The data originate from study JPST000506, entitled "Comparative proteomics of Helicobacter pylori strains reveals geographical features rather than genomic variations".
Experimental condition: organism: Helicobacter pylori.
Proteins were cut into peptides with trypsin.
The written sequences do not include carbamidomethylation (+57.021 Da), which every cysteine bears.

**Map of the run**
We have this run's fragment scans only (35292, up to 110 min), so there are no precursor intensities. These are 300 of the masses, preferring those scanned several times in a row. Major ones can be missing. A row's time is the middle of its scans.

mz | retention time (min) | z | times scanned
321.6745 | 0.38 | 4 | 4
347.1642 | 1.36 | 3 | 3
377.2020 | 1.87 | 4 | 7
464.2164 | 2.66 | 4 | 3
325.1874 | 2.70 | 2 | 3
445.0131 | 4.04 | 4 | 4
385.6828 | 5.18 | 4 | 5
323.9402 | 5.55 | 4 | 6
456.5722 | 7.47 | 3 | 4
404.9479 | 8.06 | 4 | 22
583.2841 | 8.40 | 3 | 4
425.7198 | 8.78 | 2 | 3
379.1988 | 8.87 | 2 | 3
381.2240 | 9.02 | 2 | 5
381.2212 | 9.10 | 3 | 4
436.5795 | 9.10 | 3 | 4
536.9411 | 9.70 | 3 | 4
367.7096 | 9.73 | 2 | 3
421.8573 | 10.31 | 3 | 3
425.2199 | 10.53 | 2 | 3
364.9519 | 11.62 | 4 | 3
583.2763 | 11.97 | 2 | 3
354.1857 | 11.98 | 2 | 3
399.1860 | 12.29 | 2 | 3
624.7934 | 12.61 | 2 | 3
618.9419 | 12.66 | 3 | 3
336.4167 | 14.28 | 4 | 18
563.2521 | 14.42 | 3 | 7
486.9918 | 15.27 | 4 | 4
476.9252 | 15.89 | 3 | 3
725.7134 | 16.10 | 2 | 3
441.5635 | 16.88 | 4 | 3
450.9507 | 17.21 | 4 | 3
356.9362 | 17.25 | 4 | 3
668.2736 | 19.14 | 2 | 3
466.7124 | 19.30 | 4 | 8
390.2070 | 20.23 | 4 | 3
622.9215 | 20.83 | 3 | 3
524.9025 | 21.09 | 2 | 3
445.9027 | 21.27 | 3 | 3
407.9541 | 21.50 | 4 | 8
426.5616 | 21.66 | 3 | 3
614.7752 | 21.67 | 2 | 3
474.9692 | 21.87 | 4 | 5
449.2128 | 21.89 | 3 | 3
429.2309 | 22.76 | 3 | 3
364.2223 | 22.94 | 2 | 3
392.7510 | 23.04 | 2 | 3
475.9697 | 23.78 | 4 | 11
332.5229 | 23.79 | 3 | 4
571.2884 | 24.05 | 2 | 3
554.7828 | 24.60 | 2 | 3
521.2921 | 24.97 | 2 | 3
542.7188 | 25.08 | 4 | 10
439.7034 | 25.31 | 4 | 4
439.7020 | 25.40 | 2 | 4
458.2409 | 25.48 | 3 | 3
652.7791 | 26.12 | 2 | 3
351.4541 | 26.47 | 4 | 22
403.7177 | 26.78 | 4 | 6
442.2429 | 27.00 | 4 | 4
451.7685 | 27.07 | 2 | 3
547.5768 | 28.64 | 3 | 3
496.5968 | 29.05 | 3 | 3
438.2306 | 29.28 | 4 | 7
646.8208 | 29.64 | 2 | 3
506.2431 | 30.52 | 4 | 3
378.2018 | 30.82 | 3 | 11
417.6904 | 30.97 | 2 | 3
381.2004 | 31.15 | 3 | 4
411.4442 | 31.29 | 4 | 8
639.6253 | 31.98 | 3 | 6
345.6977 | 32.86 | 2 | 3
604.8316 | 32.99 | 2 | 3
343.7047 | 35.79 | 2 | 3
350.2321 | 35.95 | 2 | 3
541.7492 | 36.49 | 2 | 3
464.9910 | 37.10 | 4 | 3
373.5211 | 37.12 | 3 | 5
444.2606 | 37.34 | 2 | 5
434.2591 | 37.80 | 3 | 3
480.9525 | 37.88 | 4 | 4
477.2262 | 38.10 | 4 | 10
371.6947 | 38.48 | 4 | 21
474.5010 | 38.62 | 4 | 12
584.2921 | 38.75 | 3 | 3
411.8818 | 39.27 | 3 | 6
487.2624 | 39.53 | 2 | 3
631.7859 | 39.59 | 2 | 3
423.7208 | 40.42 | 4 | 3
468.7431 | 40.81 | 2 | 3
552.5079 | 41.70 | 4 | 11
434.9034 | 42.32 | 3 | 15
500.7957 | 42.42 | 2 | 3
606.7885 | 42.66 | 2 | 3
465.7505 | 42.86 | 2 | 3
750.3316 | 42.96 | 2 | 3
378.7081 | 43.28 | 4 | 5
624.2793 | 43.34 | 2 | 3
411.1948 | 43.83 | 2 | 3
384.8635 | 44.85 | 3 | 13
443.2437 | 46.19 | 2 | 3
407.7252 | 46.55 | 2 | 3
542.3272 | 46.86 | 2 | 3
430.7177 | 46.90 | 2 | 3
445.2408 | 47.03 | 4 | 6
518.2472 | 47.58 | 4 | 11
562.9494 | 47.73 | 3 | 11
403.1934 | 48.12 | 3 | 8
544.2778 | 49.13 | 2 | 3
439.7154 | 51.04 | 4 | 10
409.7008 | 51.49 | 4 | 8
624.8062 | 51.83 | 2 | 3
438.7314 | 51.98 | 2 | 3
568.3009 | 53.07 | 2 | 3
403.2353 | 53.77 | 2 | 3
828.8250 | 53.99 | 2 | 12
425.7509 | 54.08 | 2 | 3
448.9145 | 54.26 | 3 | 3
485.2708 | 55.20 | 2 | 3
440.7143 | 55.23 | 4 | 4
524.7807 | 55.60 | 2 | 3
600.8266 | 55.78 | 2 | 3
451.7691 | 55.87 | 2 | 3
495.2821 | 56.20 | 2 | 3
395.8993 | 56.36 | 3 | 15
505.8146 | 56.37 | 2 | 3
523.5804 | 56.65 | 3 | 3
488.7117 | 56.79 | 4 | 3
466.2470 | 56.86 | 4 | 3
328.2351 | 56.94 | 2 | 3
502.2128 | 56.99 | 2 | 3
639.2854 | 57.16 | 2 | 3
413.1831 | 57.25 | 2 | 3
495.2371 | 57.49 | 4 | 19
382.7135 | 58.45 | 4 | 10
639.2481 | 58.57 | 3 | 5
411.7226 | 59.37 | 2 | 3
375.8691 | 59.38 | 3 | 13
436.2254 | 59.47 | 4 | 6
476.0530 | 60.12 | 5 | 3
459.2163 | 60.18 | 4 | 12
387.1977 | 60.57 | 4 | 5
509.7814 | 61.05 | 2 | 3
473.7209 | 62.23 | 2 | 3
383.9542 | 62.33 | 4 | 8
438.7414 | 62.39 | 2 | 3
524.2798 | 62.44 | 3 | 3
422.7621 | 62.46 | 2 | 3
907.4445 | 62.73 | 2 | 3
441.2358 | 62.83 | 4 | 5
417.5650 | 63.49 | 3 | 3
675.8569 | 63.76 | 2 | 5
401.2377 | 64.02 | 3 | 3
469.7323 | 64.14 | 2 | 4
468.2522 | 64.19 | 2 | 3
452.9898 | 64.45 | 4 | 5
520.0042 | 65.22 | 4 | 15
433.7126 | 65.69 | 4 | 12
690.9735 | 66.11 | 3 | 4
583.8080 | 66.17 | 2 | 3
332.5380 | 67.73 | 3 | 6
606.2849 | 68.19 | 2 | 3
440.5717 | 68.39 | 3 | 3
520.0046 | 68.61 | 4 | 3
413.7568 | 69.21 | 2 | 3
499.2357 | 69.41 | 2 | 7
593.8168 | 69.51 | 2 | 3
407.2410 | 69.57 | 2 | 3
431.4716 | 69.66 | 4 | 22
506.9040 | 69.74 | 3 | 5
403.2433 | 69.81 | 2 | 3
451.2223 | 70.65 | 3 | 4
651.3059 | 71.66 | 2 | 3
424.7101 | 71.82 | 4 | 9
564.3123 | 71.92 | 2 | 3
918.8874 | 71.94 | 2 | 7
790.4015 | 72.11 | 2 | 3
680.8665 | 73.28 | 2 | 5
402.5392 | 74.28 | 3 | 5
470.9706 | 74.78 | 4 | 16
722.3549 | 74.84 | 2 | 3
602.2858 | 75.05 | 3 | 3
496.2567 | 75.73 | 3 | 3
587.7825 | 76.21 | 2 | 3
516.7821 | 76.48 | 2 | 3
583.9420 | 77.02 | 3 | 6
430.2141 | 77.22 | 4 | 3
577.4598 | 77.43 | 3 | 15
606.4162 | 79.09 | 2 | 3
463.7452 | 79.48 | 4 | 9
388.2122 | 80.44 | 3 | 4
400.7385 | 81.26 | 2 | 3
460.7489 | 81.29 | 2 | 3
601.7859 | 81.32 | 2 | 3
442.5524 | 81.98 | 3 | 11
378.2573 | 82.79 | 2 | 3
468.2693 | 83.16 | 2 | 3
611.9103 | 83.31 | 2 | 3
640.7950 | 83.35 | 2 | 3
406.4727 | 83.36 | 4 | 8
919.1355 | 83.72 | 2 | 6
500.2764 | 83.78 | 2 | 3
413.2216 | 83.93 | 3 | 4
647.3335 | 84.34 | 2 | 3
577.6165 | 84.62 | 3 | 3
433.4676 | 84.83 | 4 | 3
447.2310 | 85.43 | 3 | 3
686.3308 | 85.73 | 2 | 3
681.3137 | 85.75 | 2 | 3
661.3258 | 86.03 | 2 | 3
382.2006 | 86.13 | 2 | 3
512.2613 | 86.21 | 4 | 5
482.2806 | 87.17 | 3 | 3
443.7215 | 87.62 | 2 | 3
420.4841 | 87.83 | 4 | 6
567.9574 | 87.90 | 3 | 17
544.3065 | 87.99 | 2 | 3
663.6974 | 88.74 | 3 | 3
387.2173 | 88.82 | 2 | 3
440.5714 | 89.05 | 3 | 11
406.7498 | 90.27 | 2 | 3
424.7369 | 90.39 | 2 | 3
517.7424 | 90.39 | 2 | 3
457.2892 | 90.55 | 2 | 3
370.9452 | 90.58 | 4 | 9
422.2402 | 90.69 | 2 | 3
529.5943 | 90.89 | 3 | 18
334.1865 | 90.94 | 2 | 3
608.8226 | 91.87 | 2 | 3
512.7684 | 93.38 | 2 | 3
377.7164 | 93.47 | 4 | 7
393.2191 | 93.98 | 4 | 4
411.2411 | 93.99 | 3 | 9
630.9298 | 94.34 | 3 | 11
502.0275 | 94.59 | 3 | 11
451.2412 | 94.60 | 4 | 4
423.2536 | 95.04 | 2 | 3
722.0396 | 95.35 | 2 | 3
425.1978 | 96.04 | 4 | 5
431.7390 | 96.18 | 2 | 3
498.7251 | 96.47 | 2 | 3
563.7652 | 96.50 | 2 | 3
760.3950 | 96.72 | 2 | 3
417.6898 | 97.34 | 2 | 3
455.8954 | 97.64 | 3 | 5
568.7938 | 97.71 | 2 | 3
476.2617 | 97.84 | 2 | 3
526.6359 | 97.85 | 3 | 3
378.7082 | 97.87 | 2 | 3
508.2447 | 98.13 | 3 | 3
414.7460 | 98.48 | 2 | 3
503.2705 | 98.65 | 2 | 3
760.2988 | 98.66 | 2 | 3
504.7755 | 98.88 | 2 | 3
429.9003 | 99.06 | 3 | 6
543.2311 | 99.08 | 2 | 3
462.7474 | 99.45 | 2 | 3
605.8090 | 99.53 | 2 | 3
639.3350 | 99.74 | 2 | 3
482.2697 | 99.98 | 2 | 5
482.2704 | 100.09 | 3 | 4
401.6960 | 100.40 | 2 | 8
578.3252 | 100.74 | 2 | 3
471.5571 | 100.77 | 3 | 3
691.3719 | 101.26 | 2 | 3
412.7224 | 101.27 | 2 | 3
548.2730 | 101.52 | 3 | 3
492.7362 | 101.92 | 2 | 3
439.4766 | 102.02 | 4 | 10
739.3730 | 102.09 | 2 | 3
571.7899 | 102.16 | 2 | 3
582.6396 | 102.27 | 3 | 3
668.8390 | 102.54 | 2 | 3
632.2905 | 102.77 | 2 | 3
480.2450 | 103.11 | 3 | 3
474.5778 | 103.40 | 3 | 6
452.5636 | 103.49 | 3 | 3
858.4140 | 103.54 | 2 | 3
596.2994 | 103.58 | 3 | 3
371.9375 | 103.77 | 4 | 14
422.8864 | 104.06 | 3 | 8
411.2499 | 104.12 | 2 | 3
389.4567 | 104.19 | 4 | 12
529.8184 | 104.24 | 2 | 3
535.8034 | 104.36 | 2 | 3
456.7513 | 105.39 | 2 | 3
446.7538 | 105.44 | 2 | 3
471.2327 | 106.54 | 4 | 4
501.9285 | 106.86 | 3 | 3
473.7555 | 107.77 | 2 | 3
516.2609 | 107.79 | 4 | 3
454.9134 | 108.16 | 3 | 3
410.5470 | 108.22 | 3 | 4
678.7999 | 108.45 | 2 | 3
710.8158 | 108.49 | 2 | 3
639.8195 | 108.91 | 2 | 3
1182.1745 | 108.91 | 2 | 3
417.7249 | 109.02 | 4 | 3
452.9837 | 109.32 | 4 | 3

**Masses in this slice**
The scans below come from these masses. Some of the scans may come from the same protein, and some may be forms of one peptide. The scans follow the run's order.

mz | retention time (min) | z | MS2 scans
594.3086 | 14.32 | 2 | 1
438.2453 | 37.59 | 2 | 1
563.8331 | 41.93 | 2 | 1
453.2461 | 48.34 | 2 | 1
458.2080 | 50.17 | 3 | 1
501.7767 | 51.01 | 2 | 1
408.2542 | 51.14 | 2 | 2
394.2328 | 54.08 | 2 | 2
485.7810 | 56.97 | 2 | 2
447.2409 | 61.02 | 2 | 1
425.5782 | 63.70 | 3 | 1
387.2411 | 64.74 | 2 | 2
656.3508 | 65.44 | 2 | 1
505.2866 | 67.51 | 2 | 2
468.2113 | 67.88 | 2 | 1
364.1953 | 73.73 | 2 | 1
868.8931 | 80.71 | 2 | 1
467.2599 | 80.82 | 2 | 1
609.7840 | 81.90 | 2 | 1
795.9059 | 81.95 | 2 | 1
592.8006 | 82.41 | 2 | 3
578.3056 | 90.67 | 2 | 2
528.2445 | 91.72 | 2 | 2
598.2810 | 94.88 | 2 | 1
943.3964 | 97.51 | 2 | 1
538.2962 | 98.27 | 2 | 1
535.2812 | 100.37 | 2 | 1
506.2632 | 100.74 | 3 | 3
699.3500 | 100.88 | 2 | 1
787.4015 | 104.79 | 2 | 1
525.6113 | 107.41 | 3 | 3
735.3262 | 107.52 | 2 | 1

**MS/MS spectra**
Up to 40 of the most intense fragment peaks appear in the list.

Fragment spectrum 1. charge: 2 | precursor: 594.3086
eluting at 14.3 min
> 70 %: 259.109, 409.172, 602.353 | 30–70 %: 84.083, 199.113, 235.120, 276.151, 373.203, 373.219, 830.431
Interpretation: EEVDITKPEK
Chance of being right: 90%
Protein: a variant or close relative of Fumarate reductase iron-sulfur subunit (frdB, O06914)
Fragment ions:
276.151,y2
373.203,y3
602.353,y5
830.431,y7
84.083,immonium K-NH3

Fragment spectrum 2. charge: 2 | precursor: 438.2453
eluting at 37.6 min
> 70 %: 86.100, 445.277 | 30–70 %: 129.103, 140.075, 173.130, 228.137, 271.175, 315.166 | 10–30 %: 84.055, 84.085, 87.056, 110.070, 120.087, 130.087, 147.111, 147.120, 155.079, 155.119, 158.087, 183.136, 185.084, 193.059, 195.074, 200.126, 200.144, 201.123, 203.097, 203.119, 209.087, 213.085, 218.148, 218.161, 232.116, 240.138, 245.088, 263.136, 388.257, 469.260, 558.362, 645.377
Interpretation: ETSLGGLAK
Chance of being right: 99%
Protein: L-serine dehydratase (sdaA, P56072)
Fragment ions:
147.111,y1
218.148,y2
388.257,y4
445.277,y5
558.362,y6
645.377,y7
129.103,y1-H2O
130.087,y1-NH3
201.123,y2-NH3
271.175,y6-NH3++
213.085,b2-H2O
203.097,a2
228.137,LGG internal
315.166,SLGG internal

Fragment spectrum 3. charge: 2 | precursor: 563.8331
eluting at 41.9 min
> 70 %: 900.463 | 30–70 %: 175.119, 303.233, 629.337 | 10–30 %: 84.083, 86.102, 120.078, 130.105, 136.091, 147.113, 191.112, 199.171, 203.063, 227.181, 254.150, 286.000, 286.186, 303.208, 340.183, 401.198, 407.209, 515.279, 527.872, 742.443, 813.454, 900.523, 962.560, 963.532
Interpretation: ILSAINPDKR
Chance of being right: 99%
Protein: Methyl-accepting chemotaxis protein (F7218_01955, A0A7K1NZ06)
Fragment ions:
175.119,y1
303.208,y2
515.279,y4
629.337,y5
742.443,y6
813.454,y7
900.463,y8
227.181,b2
286.186,y2-NH3
84.083,immonium K-NH3

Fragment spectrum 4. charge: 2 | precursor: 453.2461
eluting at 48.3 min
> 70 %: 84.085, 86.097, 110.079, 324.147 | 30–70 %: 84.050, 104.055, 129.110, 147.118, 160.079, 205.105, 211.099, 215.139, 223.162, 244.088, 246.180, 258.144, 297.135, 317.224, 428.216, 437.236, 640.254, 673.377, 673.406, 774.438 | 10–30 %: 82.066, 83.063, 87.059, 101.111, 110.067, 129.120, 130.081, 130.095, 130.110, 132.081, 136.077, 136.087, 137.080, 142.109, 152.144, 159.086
Interpretation: MTLNEAVK
Chance of being right: 99%
Protein: Ferrous iron transporter FeoA-like domain-containing protein (AM496_04435, A0ABD4B5L1)
Fragment ions:
147.118,y1
246.180,y2
317.224,y3
673.377,y6
774.438,y7
205.105,a2
428.216,LNEA internal
86.097,immonium L/I
104.055,immonium M

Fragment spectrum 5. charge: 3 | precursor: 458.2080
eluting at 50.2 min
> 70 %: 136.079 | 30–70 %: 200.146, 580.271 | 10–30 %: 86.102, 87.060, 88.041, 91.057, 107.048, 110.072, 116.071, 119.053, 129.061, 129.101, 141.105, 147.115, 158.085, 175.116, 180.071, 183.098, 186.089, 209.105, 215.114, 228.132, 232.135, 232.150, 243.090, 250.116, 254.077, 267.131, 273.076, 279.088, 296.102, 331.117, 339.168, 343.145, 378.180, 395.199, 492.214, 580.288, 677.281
Interpretation: NIQCYNANYGR
Chance of being right: 99%
Protein: 3',5'-cyclic-nucleotide phosphodiesterase (HP_1042, O25683)
Fragment ions:
175.116,y1
232.135,y2
395.199,y3
580.288,y5
228.132,b2
158.085,y1-NH3
215.114,y2-NH3
378.180,y3-NH3
492.214,y4-NH3
677.281,y6-NH3
339.168,b3-NH3
186.089,NA internal
136.079,immonium Y

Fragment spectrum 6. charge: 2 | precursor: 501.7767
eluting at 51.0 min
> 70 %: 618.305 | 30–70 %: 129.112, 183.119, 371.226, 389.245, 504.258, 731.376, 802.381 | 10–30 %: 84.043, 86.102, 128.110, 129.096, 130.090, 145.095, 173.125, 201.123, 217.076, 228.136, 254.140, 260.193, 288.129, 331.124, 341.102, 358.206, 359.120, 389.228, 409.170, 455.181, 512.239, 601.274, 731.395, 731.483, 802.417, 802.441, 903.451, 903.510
Interpretation: VTALNN[+0.9840]ELK
Chance of being right: 90%
Competing matches: VTALN[+0.9840]NELK - 10%
Protein: Adhesin (alpB, A0PAR1)
Fragment ions, assuming the first:
260.193,y2
389.245,y3
504.258,y4
618.305,y5
731.395,y6
802.441,y7
903.451,y8
201.123,b2
130.090,y1-NH3
371.226,y3-H2O
601.274,y5-NH3
183.119,b2-H2O
254.140,b3-H2O
173.125,a2
228.136,LN internal
341.102,NN[+0.9840]E-H2O internal
359.120,NN[+0.9840]E internal
84.043,immonium E-H2O

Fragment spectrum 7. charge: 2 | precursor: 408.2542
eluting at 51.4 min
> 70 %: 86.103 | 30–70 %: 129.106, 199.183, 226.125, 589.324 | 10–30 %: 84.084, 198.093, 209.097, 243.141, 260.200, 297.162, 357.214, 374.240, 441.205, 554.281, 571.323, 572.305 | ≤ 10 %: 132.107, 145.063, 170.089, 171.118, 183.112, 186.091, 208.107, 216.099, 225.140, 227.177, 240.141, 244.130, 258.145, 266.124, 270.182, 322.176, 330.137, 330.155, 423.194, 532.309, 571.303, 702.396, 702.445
Interpretation: LLGSANKI
Chance of being right: 99%
Protein: Fructose-bisphosphate aldolase (fba, P56109)
Fragment ions:
132.107,y1
260.200,y2
374.240,y3
532.309,y5
589.324,y6
702.396,y7
227.177,b2
357.214,y3-NH3
258.145,y5-NH3++
571.323,y6-H2O
572.305,y6-NH3
199.183,a2
216.099,GSA internal
330.137,GSAN internal

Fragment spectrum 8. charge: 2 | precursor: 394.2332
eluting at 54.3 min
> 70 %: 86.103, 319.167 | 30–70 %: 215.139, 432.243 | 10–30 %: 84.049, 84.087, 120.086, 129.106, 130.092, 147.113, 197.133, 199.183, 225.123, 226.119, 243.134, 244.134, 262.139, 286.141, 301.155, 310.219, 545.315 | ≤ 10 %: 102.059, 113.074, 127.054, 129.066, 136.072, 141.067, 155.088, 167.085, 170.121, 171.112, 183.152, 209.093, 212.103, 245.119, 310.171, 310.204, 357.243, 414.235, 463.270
Interpretation: ELIIGDK
Chance of being right: 99%
Protein: ATP synthase subunit alpha (atpA, P55987)
Fragment ions:
147.113,y1
262.139,y2
319.167,y3
432.243,y4
545.315,y5
243.134,b2
244.134,y2-H2O
245.119,y2-NH3
301.155,y3-H2O
414.235,y4-H2O
225.123,b2-H2O
215.139,a2
171.112,IG internal
286.141,IGD internal

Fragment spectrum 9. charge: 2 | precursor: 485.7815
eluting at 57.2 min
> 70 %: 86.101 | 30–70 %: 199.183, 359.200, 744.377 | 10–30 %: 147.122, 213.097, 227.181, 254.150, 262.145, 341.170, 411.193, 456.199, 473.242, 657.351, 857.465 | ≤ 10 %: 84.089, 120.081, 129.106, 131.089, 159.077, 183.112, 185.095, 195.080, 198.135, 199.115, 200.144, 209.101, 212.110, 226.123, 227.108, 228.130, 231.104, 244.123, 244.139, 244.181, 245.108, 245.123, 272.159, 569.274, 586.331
Relative to scan 3, the neutral mass is about 156.10 Da lighter. Recurring here: that scan's b2. Moved by the same mass: that scan's y5 to 473.242 (y4 here), y6 to 586.331 (y5 here), y7 to 657.351 (y6 here), y8 to 744.377 (y7 here).
Interpretation: ILSAINPDK
Chance of being right: 99%
Protein: Methyl-accepting chemotaxis protein (F7218_01955, A0A7K1NZ06)
Fragment ions:
262.145,y2
359.200,y3
473.242,y4
586.331,y5
657.351,y6
744.377,y7
857.465,y8
227.181,b2
129.106,y1-H2O
244.123,y2-H2O
245.108,y2-NH3
456.199,y4-NH3
199.183,a2
159.077,SA internal
212.110,NP internal

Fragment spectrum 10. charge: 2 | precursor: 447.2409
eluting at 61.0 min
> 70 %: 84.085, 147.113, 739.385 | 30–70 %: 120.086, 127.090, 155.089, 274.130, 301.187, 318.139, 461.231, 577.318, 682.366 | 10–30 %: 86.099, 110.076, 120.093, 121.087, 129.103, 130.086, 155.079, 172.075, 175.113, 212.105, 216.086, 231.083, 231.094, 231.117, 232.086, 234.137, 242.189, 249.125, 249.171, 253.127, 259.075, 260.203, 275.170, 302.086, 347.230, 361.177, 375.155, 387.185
Interpretation: GPGSFTSLK
Chance of being right: 99%
Protein: Universal bacterial protein YeaZ (BB432_02565, A0AAX0RJM6)
Fragment ions:
147.113,y1
260.203,y2
347.230,y3
682.366,y6
739.385,y7
155.079,b2
212.105,b3
129.103,y1-H2O
130.086,y1-NH3
242.189,y2-H2O
577.318,y5-H2O
127.090,a2
86.099,immonium L/I

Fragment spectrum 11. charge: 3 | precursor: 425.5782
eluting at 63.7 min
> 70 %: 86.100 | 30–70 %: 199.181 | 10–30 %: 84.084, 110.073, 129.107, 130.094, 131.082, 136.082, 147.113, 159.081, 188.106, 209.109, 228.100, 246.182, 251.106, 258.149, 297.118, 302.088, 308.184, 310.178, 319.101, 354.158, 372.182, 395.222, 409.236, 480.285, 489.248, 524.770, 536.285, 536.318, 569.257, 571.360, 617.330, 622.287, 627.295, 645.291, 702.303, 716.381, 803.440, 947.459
Interpretation: IITGSSVHAYVK
Chance of being right: 99%
Protein: Ribosomal protein uS12 methylthiotransferase RimO (rimO, A0A4Y4WVT5)
Fragment ions:
147.113,y1
246.182,y2
409.236,y3
480.285,y4
617.330,y5
716.381,y6
803.440,y7
947.459,y9
524.770,y10++
86.100,a1
199.181,a2
110.073,immonium H

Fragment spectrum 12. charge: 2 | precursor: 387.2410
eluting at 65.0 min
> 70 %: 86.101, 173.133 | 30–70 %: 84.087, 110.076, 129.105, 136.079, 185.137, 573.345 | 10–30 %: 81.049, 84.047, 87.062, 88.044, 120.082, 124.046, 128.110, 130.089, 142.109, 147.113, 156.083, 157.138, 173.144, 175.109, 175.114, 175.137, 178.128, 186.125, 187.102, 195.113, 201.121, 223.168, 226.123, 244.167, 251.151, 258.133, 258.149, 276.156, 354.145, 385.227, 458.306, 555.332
Interpretation: SIALIEK
Chance of being right: 95%
Protein: Dihydroorotase (pyrC, P56465)
Fragment ions:
147.113,y1
276.156,y2
573.345,y5
201.121,b2
129.105,y1-H2O
130.089,y1-NH3
258.149,y2-H2O
555.332,y5-H2O
173.133,a2
244.167,a3
84.047,immonium E-H2O

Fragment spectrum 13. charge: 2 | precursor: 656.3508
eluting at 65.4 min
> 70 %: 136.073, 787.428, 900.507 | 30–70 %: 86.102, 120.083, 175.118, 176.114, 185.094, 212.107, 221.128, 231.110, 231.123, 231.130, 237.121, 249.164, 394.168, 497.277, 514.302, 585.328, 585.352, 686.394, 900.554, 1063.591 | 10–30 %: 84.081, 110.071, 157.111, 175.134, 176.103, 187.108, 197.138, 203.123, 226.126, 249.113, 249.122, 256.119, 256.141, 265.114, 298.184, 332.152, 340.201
Interpretation: FTYLTTAPNKR
Chance of being right: 99%
Protein: Disulfide bond formation protein DsbB (B0X56_01905, A0ABD6QYF3)
Fragment ions:
175.118,y1
514.302,y4
585.352,y5
686.394,y6
787.428,y7
900.507,y8
1063.591,y9
249.122,b2
157.111,y1-H2O
497.277,y4-NH3
231.110,b2-H2O
394.168,b3-H2O
221.128,a2
237.121,TY-CO internal
265.114,TY internal
340.201,PNK internal
84.081,immonium K-NH3
120.083,immonium F
136.073,immonium Y

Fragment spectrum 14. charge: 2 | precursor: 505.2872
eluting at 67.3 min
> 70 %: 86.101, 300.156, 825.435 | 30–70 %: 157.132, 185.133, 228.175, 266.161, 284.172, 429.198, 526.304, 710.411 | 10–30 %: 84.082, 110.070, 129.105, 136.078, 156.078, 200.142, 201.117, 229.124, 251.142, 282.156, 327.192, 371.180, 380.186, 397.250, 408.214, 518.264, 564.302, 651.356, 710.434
Interpretation: ALDAIEIHK
Chance of being right: 99%
Protein: Lipoprotein (HK440_03435, A0AAE7DU92)
Fragment ions:
284.172,y2
397.250,y3
526.304,y4
710.411,y6
825.435,y7
185.133,b2
300.156,b3
371.180,b4
266.161,y2-H2O
282.156,b3-H2O
157.132,a2
380.186,EIH internal
429.198,DAIE internal
84.082,immonium K-NH3
110.070,immonium H

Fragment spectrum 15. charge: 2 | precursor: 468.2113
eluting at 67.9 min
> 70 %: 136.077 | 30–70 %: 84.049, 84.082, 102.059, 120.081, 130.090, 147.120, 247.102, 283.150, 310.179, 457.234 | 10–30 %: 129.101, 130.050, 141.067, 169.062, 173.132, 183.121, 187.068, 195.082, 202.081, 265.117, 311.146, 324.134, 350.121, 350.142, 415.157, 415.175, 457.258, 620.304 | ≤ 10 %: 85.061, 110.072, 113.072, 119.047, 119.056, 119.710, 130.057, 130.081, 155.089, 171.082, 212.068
Interpretation: EGEYFYK
Chance of being right: 99%
Protein: Ribosomal protein uS12 methylthiotransferase RimO (rimO, A0A4Y4WVT5)
Fragment ions:
310.179,y2
457.234,y3
620.304,y4
187.068,b2
129.101,y1-H2O
130.090,y1-NH3
169.062,b2-H2O
102.059,a1
84.082,immonium K-NH3
120.081,immonium F
136.077,immonium Y

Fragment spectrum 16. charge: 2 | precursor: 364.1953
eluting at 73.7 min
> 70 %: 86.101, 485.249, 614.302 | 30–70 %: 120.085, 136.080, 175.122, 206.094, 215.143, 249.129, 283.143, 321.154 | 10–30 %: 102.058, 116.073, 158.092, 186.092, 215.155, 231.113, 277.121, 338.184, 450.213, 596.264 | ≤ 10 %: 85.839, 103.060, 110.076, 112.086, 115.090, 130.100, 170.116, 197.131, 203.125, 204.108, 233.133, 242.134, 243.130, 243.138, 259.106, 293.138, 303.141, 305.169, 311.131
Interpretation: not identified

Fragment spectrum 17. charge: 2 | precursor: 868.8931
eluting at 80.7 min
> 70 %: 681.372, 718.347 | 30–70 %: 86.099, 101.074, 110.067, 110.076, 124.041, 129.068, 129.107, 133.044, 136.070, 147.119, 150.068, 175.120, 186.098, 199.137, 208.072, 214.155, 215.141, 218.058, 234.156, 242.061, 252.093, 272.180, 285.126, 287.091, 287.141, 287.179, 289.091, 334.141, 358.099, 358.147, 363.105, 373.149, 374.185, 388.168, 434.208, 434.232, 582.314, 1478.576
Interpretation: AGICGSCAMMVNGRPR
Chance of being right: 60%
Competing matches: anything else - 40%
Protein: Fumarate reductase iron-sulfur subunit (frdB, O06914), if the peptide is right
Fragment ions:
175.120,y1
272.180,y2
129.068,b2
582.314,y5-NH3
681.372,y6-NH3
1478.576,y13-NH3
101.074,a2
214.155,a3
388.168,GICG internal
86.099,immonium L/I
133.044,immonium C(cam)

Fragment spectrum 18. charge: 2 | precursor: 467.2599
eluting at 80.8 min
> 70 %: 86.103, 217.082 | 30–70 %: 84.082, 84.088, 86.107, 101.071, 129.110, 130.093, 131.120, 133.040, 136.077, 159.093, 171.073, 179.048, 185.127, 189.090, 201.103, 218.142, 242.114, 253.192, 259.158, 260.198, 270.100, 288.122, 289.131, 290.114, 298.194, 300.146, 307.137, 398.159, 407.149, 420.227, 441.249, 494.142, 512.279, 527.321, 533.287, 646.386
Interpretation: TDALILCK
Chance of being right: 99%
Protein: VacB/RNase II family 3'-5' exoribonuclease (HG562_06125, A0AAE7P5V4)
Fragment ions:
307.137,y2
420.227,y3
646.386,y5
217.082,b2
288.122,b3
289.131,y2-H2O
290.114,y2-NH3
270.100,b3-H2O
189.090,a2
84.082,immonium K-NH3
133.040,immonium C(cam)

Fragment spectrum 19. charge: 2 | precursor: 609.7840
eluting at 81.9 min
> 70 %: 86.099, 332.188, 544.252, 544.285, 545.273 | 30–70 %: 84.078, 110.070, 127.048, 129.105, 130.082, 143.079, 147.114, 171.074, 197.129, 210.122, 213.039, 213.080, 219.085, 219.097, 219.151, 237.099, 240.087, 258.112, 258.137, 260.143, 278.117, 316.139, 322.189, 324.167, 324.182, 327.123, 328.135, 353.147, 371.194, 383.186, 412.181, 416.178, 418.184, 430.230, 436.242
Interpretation: not identified

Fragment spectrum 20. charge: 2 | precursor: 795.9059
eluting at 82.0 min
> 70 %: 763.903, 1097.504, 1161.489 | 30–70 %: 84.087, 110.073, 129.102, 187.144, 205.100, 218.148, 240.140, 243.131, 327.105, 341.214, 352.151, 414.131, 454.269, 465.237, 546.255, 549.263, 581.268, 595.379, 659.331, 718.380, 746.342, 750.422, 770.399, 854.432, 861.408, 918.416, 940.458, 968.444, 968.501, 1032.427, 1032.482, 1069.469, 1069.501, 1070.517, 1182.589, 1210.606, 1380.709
Interpretation: M[+15.9949]REIISDGNELVAK
Chance of being right: 99%
Protein: 2-oxoglutarate synthase subunit alpha (HGK51_02895, A0ABD7CBN9)
Fragment ions:
218.148,y2
546.255,b4
659.331,b5
861.408,b7
918.416,b8
1032.482,b9
1161.489,b10
581.268,b10++
129.102,y1-H2O
240.140,b2-CH4SO
854.432,b8-CH4SO
1097.504,b10-CH4SO
1380.709,b13-CH4SO
763.903,p-CH4SO++

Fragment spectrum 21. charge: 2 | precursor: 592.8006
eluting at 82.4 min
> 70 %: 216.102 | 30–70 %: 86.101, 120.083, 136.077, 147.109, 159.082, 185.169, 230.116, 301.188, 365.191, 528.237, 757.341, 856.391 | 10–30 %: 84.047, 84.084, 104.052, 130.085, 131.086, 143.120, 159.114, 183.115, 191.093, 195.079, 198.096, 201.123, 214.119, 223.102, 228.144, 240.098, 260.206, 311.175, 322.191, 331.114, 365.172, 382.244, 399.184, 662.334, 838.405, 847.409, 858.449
Interpretation: TGGIVTQYSMK
Chance of being right: 99%
Protein: DNA polymerase III subunit alpha (dnaE, P56157)
Fragment ions:
147.109,y1
365.191,y3
528.237,y4
757.341,y6
856.391,y7
159.082,b2
216.102,b3
130.085,y1-NH3
838.405,y7-H2O
311.175,b4-H2O
131.086,a2
201.123,VT internal
104.052,immonium M
136.077,immonium Y

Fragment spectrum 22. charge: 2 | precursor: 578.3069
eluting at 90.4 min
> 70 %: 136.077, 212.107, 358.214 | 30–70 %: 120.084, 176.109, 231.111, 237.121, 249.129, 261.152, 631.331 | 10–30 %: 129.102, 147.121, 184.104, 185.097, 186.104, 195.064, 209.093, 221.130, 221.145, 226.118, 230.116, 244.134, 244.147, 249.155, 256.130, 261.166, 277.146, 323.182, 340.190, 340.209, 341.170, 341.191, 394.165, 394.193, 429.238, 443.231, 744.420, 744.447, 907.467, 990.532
Relative to scan 13, the neutral mass is about 156.09 Da lighter. Shared peaks include scan 13's b2. Moved by the same mass: that scan's y4 to 358.214 (y3 here), y7 to 631.331 (y6 here), y8 to 744.420 (y7 here).
Interpretation: FTYLTTAPNK
Chance of being right: 99%
Protein: Disulfide bond formation protein DsbB (B0X56_01905, A0ABD6QYF3)
Fragment ions:
261.152,y2
358.214,y3
429.238,y4
631.331,y6
744.420,y7
907.467,y8
249.129,b2
129.102,y1-H2O
244.134,y2-NH3
340.190,y3-H2O
341.191,y3-NH3
990.532,y9-H2O
231.111,b2-H2O
394.165,b3-H2O
221.130,a2
249.155,YL-CO internal
277.146,YL internal
120.084,immonium F
136.077,immonium Y

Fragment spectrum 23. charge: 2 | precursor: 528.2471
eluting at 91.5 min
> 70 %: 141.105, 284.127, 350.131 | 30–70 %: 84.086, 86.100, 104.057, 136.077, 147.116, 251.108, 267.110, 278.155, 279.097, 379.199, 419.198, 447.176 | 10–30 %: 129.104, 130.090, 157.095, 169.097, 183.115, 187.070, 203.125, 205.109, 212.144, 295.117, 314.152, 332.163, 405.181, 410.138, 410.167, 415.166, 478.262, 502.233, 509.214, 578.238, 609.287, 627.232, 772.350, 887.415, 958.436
Interpretation: PADYMVTMK
Chance of being right: 99%
Protein: Cytosol aminopeptidase (pepA, O25294)
Fragment ions:
147.116,y1
278.155,y2
379.199,y3
478.262,y4
609.287,y5
772.350,y6
887.415,y7
958.436,y8
169.097,b2
284.127,b3
447.176,b4
578.238,b5
129.104,y1-H2O
130.090,y1-NH3
141.105,a2
419.198,a4
187.070,AD internal
279.097,DY internal
314.152,MVT-H2O internal
332.163,MVT internal
350.131,ADY internal
410.138,DYM internal
136.077,immonium Y

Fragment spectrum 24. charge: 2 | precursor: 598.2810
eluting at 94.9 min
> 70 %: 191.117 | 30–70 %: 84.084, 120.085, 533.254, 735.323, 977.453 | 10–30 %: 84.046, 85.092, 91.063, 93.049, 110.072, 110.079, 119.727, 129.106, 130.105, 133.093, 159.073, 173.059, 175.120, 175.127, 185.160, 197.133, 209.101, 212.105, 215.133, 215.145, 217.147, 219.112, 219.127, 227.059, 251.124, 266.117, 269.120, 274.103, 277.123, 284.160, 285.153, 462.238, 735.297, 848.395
Interpretation: AFELSDASAER
Chance of being right: 99%
Protein: Aconitate hydratase B (acnB, Q9ZL64)
Fragment ions:
175.120,y1
462.238,y4
533.254,y5
735.323,y7
848.395,y8
977.453,y9
219.112,b2
191.117,a2
274.103,SDA internal
84.046,immonium E-H2O

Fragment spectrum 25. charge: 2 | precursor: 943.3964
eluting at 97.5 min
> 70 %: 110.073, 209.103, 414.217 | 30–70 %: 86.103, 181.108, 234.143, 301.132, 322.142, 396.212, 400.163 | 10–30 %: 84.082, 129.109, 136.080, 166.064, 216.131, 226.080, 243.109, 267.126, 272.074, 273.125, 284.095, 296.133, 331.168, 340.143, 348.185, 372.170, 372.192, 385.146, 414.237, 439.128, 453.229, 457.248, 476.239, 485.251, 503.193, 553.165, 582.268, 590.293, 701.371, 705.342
Interpretation: IYHAMLECYDNGANSK
Chance of being right: 90%
Protein: L-serine dehydratase (sdaA, P56072)
Fragment ions:
234.143,y2
348.185,y3
476.239,y5
590.293,y6
705.342,y7
414.217,b3
485.251,b4
216.131,y2-H2O
331.168,y3-NH3
396.212,b3-H2O
582.268,b9-H2O++
243.109,NGA internal
340.143,HAM internal
372.170,YHA internal
439.128,CYD internal
453.229,HAML internal
553.165,CYDN internal
84.082,immonium K-NH3
110.073,immonium H

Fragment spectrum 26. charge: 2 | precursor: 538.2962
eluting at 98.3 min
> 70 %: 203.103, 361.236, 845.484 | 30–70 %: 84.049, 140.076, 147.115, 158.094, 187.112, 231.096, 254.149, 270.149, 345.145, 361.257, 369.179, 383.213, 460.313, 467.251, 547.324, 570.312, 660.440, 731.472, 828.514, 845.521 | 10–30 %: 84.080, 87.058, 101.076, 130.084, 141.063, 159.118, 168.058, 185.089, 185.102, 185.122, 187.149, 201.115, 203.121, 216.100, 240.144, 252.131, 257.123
Interpretation: TENALSVTLK
Chance of being right: 65%
Competing matches: TENAISVTLK - 30%
Protein: a variant or close relative of Na(+)/H(+) antiporter NhaA (nhaA, Q9ZJ68)
Fragment ions, assuming the first:
147.115,y1
361.236,y3
460.313,y4
660.440,y6
731.472,y7
845.521,y8
231.096,b2
345.145,b3
130.084,y1-NH3
828.514,y8-NH3
203.103,a2
159.118,SV-CO internal
187.112,SV internal
84.080,immonium K-NH3
87.058,immonium N

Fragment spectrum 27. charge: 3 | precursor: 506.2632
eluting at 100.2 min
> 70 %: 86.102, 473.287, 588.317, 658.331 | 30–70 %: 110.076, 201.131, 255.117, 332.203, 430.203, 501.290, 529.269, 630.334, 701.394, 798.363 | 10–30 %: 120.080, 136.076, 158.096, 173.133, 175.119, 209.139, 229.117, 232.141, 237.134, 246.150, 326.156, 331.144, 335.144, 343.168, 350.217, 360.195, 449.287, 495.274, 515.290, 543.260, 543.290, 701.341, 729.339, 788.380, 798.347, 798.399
Interpretation: DRTGVEASLDIQGR
Chance of being right: 99%
Protein: Flagellin B (flaB, Q07911)
Fragment ions:
175.119,y1
232.141,y2
360.195,y3
473.287,y4
588.317,y5
701.394,y6
430.203,b4
529.269,b5
658.331,b6
729.339,b7
158.096,y1-NH3
343.168,y3-NH3
255.117,b2-NH3
798.363,b8-H2O
229.117,VE internal

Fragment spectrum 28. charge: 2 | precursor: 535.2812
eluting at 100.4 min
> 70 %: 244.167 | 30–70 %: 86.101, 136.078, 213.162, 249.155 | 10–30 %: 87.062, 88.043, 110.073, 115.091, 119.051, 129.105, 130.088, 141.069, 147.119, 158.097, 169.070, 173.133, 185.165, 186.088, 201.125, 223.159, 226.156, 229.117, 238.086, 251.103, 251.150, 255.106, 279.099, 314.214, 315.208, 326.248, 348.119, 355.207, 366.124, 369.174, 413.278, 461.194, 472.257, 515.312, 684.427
Interpretation: YIDYSIAPK
Chance of being right: 90%
Protein: SH3 domain-containing protein (F7218_02150, A0A7K1NZ34)
Fragment ions:
244.167,y2
315.208,y3
515.312,y5
129.105,y1-H2O
130.088,y1-NH3
226.156,y2-H2O
249.155,a2
348.119,DYS-H2O internal
366.124,DYS internal
136.078,immonium Y

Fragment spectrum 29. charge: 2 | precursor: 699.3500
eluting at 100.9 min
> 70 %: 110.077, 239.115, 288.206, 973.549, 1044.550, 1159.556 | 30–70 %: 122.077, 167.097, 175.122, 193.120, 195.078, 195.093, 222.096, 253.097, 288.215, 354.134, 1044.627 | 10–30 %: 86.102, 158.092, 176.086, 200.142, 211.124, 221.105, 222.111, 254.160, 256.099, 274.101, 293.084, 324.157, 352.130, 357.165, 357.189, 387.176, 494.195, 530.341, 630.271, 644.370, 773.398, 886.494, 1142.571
Interpretation: THDASLENIEIR
Chance of being right: 99%
Protein: Flagellar motor switch protein FliN (fliY, A0AAE7TS21)
Fragment ions:
175.122,y1
288.206,y2
530.341,y4
644.370,y5
773.398,y6
886.494,y7
973.549,y8
1044.550,y9
1159.556,y10
239.115,b2
354.134,b3
158.092,y1-NH3
1142.571,y10-NH3
221.105,b2-H2O
494.195,b5-H2O
211.124,a2
274.101,DAS internal

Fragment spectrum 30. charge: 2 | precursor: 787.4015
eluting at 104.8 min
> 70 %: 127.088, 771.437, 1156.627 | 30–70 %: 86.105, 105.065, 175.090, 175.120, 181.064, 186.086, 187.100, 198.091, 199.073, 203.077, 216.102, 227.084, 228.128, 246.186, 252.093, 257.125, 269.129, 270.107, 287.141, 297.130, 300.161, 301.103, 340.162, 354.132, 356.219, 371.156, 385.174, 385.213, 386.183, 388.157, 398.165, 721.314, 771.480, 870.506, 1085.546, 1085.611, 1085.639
Interpretation: AMSQANTVQQNILR
Chance of being right: 90%
Protein: a variant or close relative of Flagellin B (flaB, Q07911)
Fragment ions:
175.120,y1
771.437,y6
870.506,y7
1085.611,y9
1156.627,y10
175.090,a2

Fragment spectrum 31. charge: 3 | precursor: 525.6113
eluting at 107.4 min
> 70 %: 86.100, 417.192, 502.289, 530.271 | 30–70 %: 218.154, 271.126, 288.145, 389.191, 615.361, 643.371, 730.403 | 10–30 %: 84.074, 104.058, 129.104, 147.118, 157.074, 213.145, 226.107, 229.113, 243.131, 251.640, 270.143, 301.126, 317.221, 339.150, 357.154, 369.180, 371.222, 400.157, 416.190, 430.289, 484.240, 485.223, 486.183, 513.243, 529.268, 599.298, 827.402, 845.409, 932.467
Compared with scan 20, this peptide measures about 15.99 Da lighter. Recurring here: that scan's y2. Moved by the same mass: scan 20's b4 to 530.271, b7 to 845.409.
Interpretation: MREIISDGNELVAK
Chance of being right: 99%
Protein: 2-oxoglutarate synthase subunit alpha (HGK51_02895, A0ABD7CBN9)
Fragment ions:
147.118,y1
218.154,y2
317.221,y3
430.289,y4
932.467,y9
288.145,b2
417.192,b3
530.271,b4
643.371,b5
730.403,b6
845.409,b7
129.104,y1-H2O
270.143,b2-H2O
271.126,b2-NH3
400.157,b3-NH3
513.243,b4-NH3
827.402,b7-H2O
389.191,a3
502.289,a4
615.361,a5
243.131,EI internal

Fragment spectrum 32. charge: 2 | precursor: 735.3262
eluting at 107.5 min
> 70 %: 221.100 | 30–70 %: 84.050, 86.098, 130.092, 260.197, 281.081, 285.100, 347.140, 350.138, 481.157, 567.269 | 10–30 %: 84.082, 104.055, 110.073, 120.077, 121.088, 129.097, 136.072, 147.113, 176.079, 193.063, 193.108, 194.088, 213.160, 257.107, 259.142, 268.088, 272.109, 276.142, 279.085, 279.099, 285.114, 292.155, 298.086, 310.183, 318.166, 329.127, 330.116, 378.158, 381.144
Interpretation: M[+15.9949]HCSVMAYDVIK
Chance of being right: 90%
Protein: Nitrogen fixation protein NifU (AA973_01090, A0A1A9H9P8)
Fragment ions:
147.113,y1
260.197,y2
285.100,b2
221.100,b2-CH4SO
257.107,a2
84.082,immonium K-NH3
86.098,immonium L/I
104.055,immonium M
110.073,immonium H

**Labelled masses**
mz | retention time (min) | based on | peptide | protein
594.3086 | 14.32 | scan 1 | EEVDITKPEK | a variant or close relative of frdB
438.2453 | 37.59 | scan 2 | ETSLGGLAK | sdaA
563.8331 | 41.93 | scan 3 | ILSAINPDKR | Methyl-accepting chemotaxis protein (A0A7K1NZ06)
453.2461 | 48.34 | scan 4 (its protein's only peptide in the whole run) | MTLNEAVK | Ferrous iron transporter FeoA-like domain-containing protein (A0ABD4B5L1) (rests on one peptide)
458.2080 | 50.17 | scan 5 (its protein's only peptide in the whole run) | NIQCYNANYGR | HP_1042 (rests on one peptide)
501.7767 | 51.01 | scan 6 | VTALNN[+0.9840]ELK (site uncertain) | alpB
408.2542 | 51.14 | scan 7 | LLGSANKI | fba
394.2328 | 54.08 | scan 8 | ELIIGDK | atpA
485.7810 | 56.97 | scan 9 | ILSAINPDK | Methyl-accepting chemotaxis protein (A0A7K1NZ06)
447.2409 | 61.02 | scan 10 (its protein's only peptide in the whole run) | GPGSFTSLK | Universal bacterial protein YeaZ (A0AAX0RJM6) (rests on one peptide)
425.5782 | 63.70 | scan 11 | IITGSSVHAYVK | rimO
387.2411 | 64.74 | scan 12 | SIALIEK | pyrC
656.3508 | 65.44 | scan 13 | FTYLTTAPNKR | Disulfide bond formation protein DsbB (A0ABD6QYF3)
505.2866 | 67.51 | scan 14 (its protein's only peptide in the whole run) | ALDAIEIHK | Lipoprotein (A0AAE7DU92) (rests on one peptide)
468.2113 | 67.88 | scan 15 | EGEYFYK | rimO
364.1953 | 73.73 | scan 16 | unlabelled | -
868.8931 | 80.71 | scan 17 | AGICGSCAMMVNGRPR (uncertain) | frdB, if the peptide is right
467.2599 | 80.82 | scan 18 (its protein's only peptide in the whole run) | TDALILCK | VacB/RNase II family 3'-5' exoribonuclease (A0AAE7P5V4) (rests on one peptide)
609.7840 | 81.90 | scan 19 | unlabelled | -
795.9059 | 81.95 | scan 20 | M[+15.9949]REIISDGNELVAK | 2-oxoglutarate synthase subunit alpha (A0ABD7CBN9)
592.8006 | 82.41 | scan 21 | TGGIVTQYSMK | dnaE
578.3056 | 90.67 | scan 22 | FTYLTTAPNK | Disulfide bond formation protein DsbB (A0ABD6QYF3)
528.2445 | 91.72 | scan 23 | PADYMVTMK | pepA
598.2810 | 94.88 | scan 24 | AFELSDASAER | acnB
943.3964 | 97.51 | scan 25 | IYHAMLECYDNGANSK | sdaA
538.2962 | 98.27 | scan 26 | TENALSVTLK (I or L uncertain) | a variant or close relative of nhaA
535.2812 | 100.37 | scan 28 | YIDYSIAPK | SH3 domain-containing protein (A0A7K1NZ34)
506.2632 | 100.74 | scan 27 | DRTGVEASLDIQGR | flaB
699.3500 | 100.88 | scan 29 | THDASLENIEIR | fliY
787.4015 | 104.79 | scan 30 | AMSQANTVQQNILR | a variant or close relative of flaB
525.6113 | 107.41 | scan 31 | MREIISDGNELVAK | 2-oxoglutarate synthase subunit alpha (A0ABD7CBN9)
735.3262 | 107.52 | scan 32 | M[+15.9949]HCSVMAYDVIK | Nitrogen fixation protein NifU (A0A1A9H9P8)

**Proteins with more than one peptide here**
- Scans 2 and 25: 2 peptides of L-serine dehydratase (sdaA, P56072). These scans cover residues 212-227 and 443-451 of its 455 residues.
- Scans 3 and 9: 2 peptides of Methyl-accepting chemotaxis protein (F7218_01955, A0A7K1NZ06). These scans cover residues 222-231 of its 673 residues.
- Scans 11 and 15: 2 peptides of Ribosomal protein uS12 methylthiotransferase RimO (rimO, A0A4Y4WVT5). These scans cover residues 135-146 and 383-389 of its 439 residues.
- Scans 13 and 22: 2 peptides of Disulfide bond formation protein DsbB (B0X56_01905, A0ABD6QYF3). These scans cover residues 370-380 of its 490 residues.
- Scans 27 and 30: 2 peptides of Flagellin B (flaB, Q07911) or of its close relatives.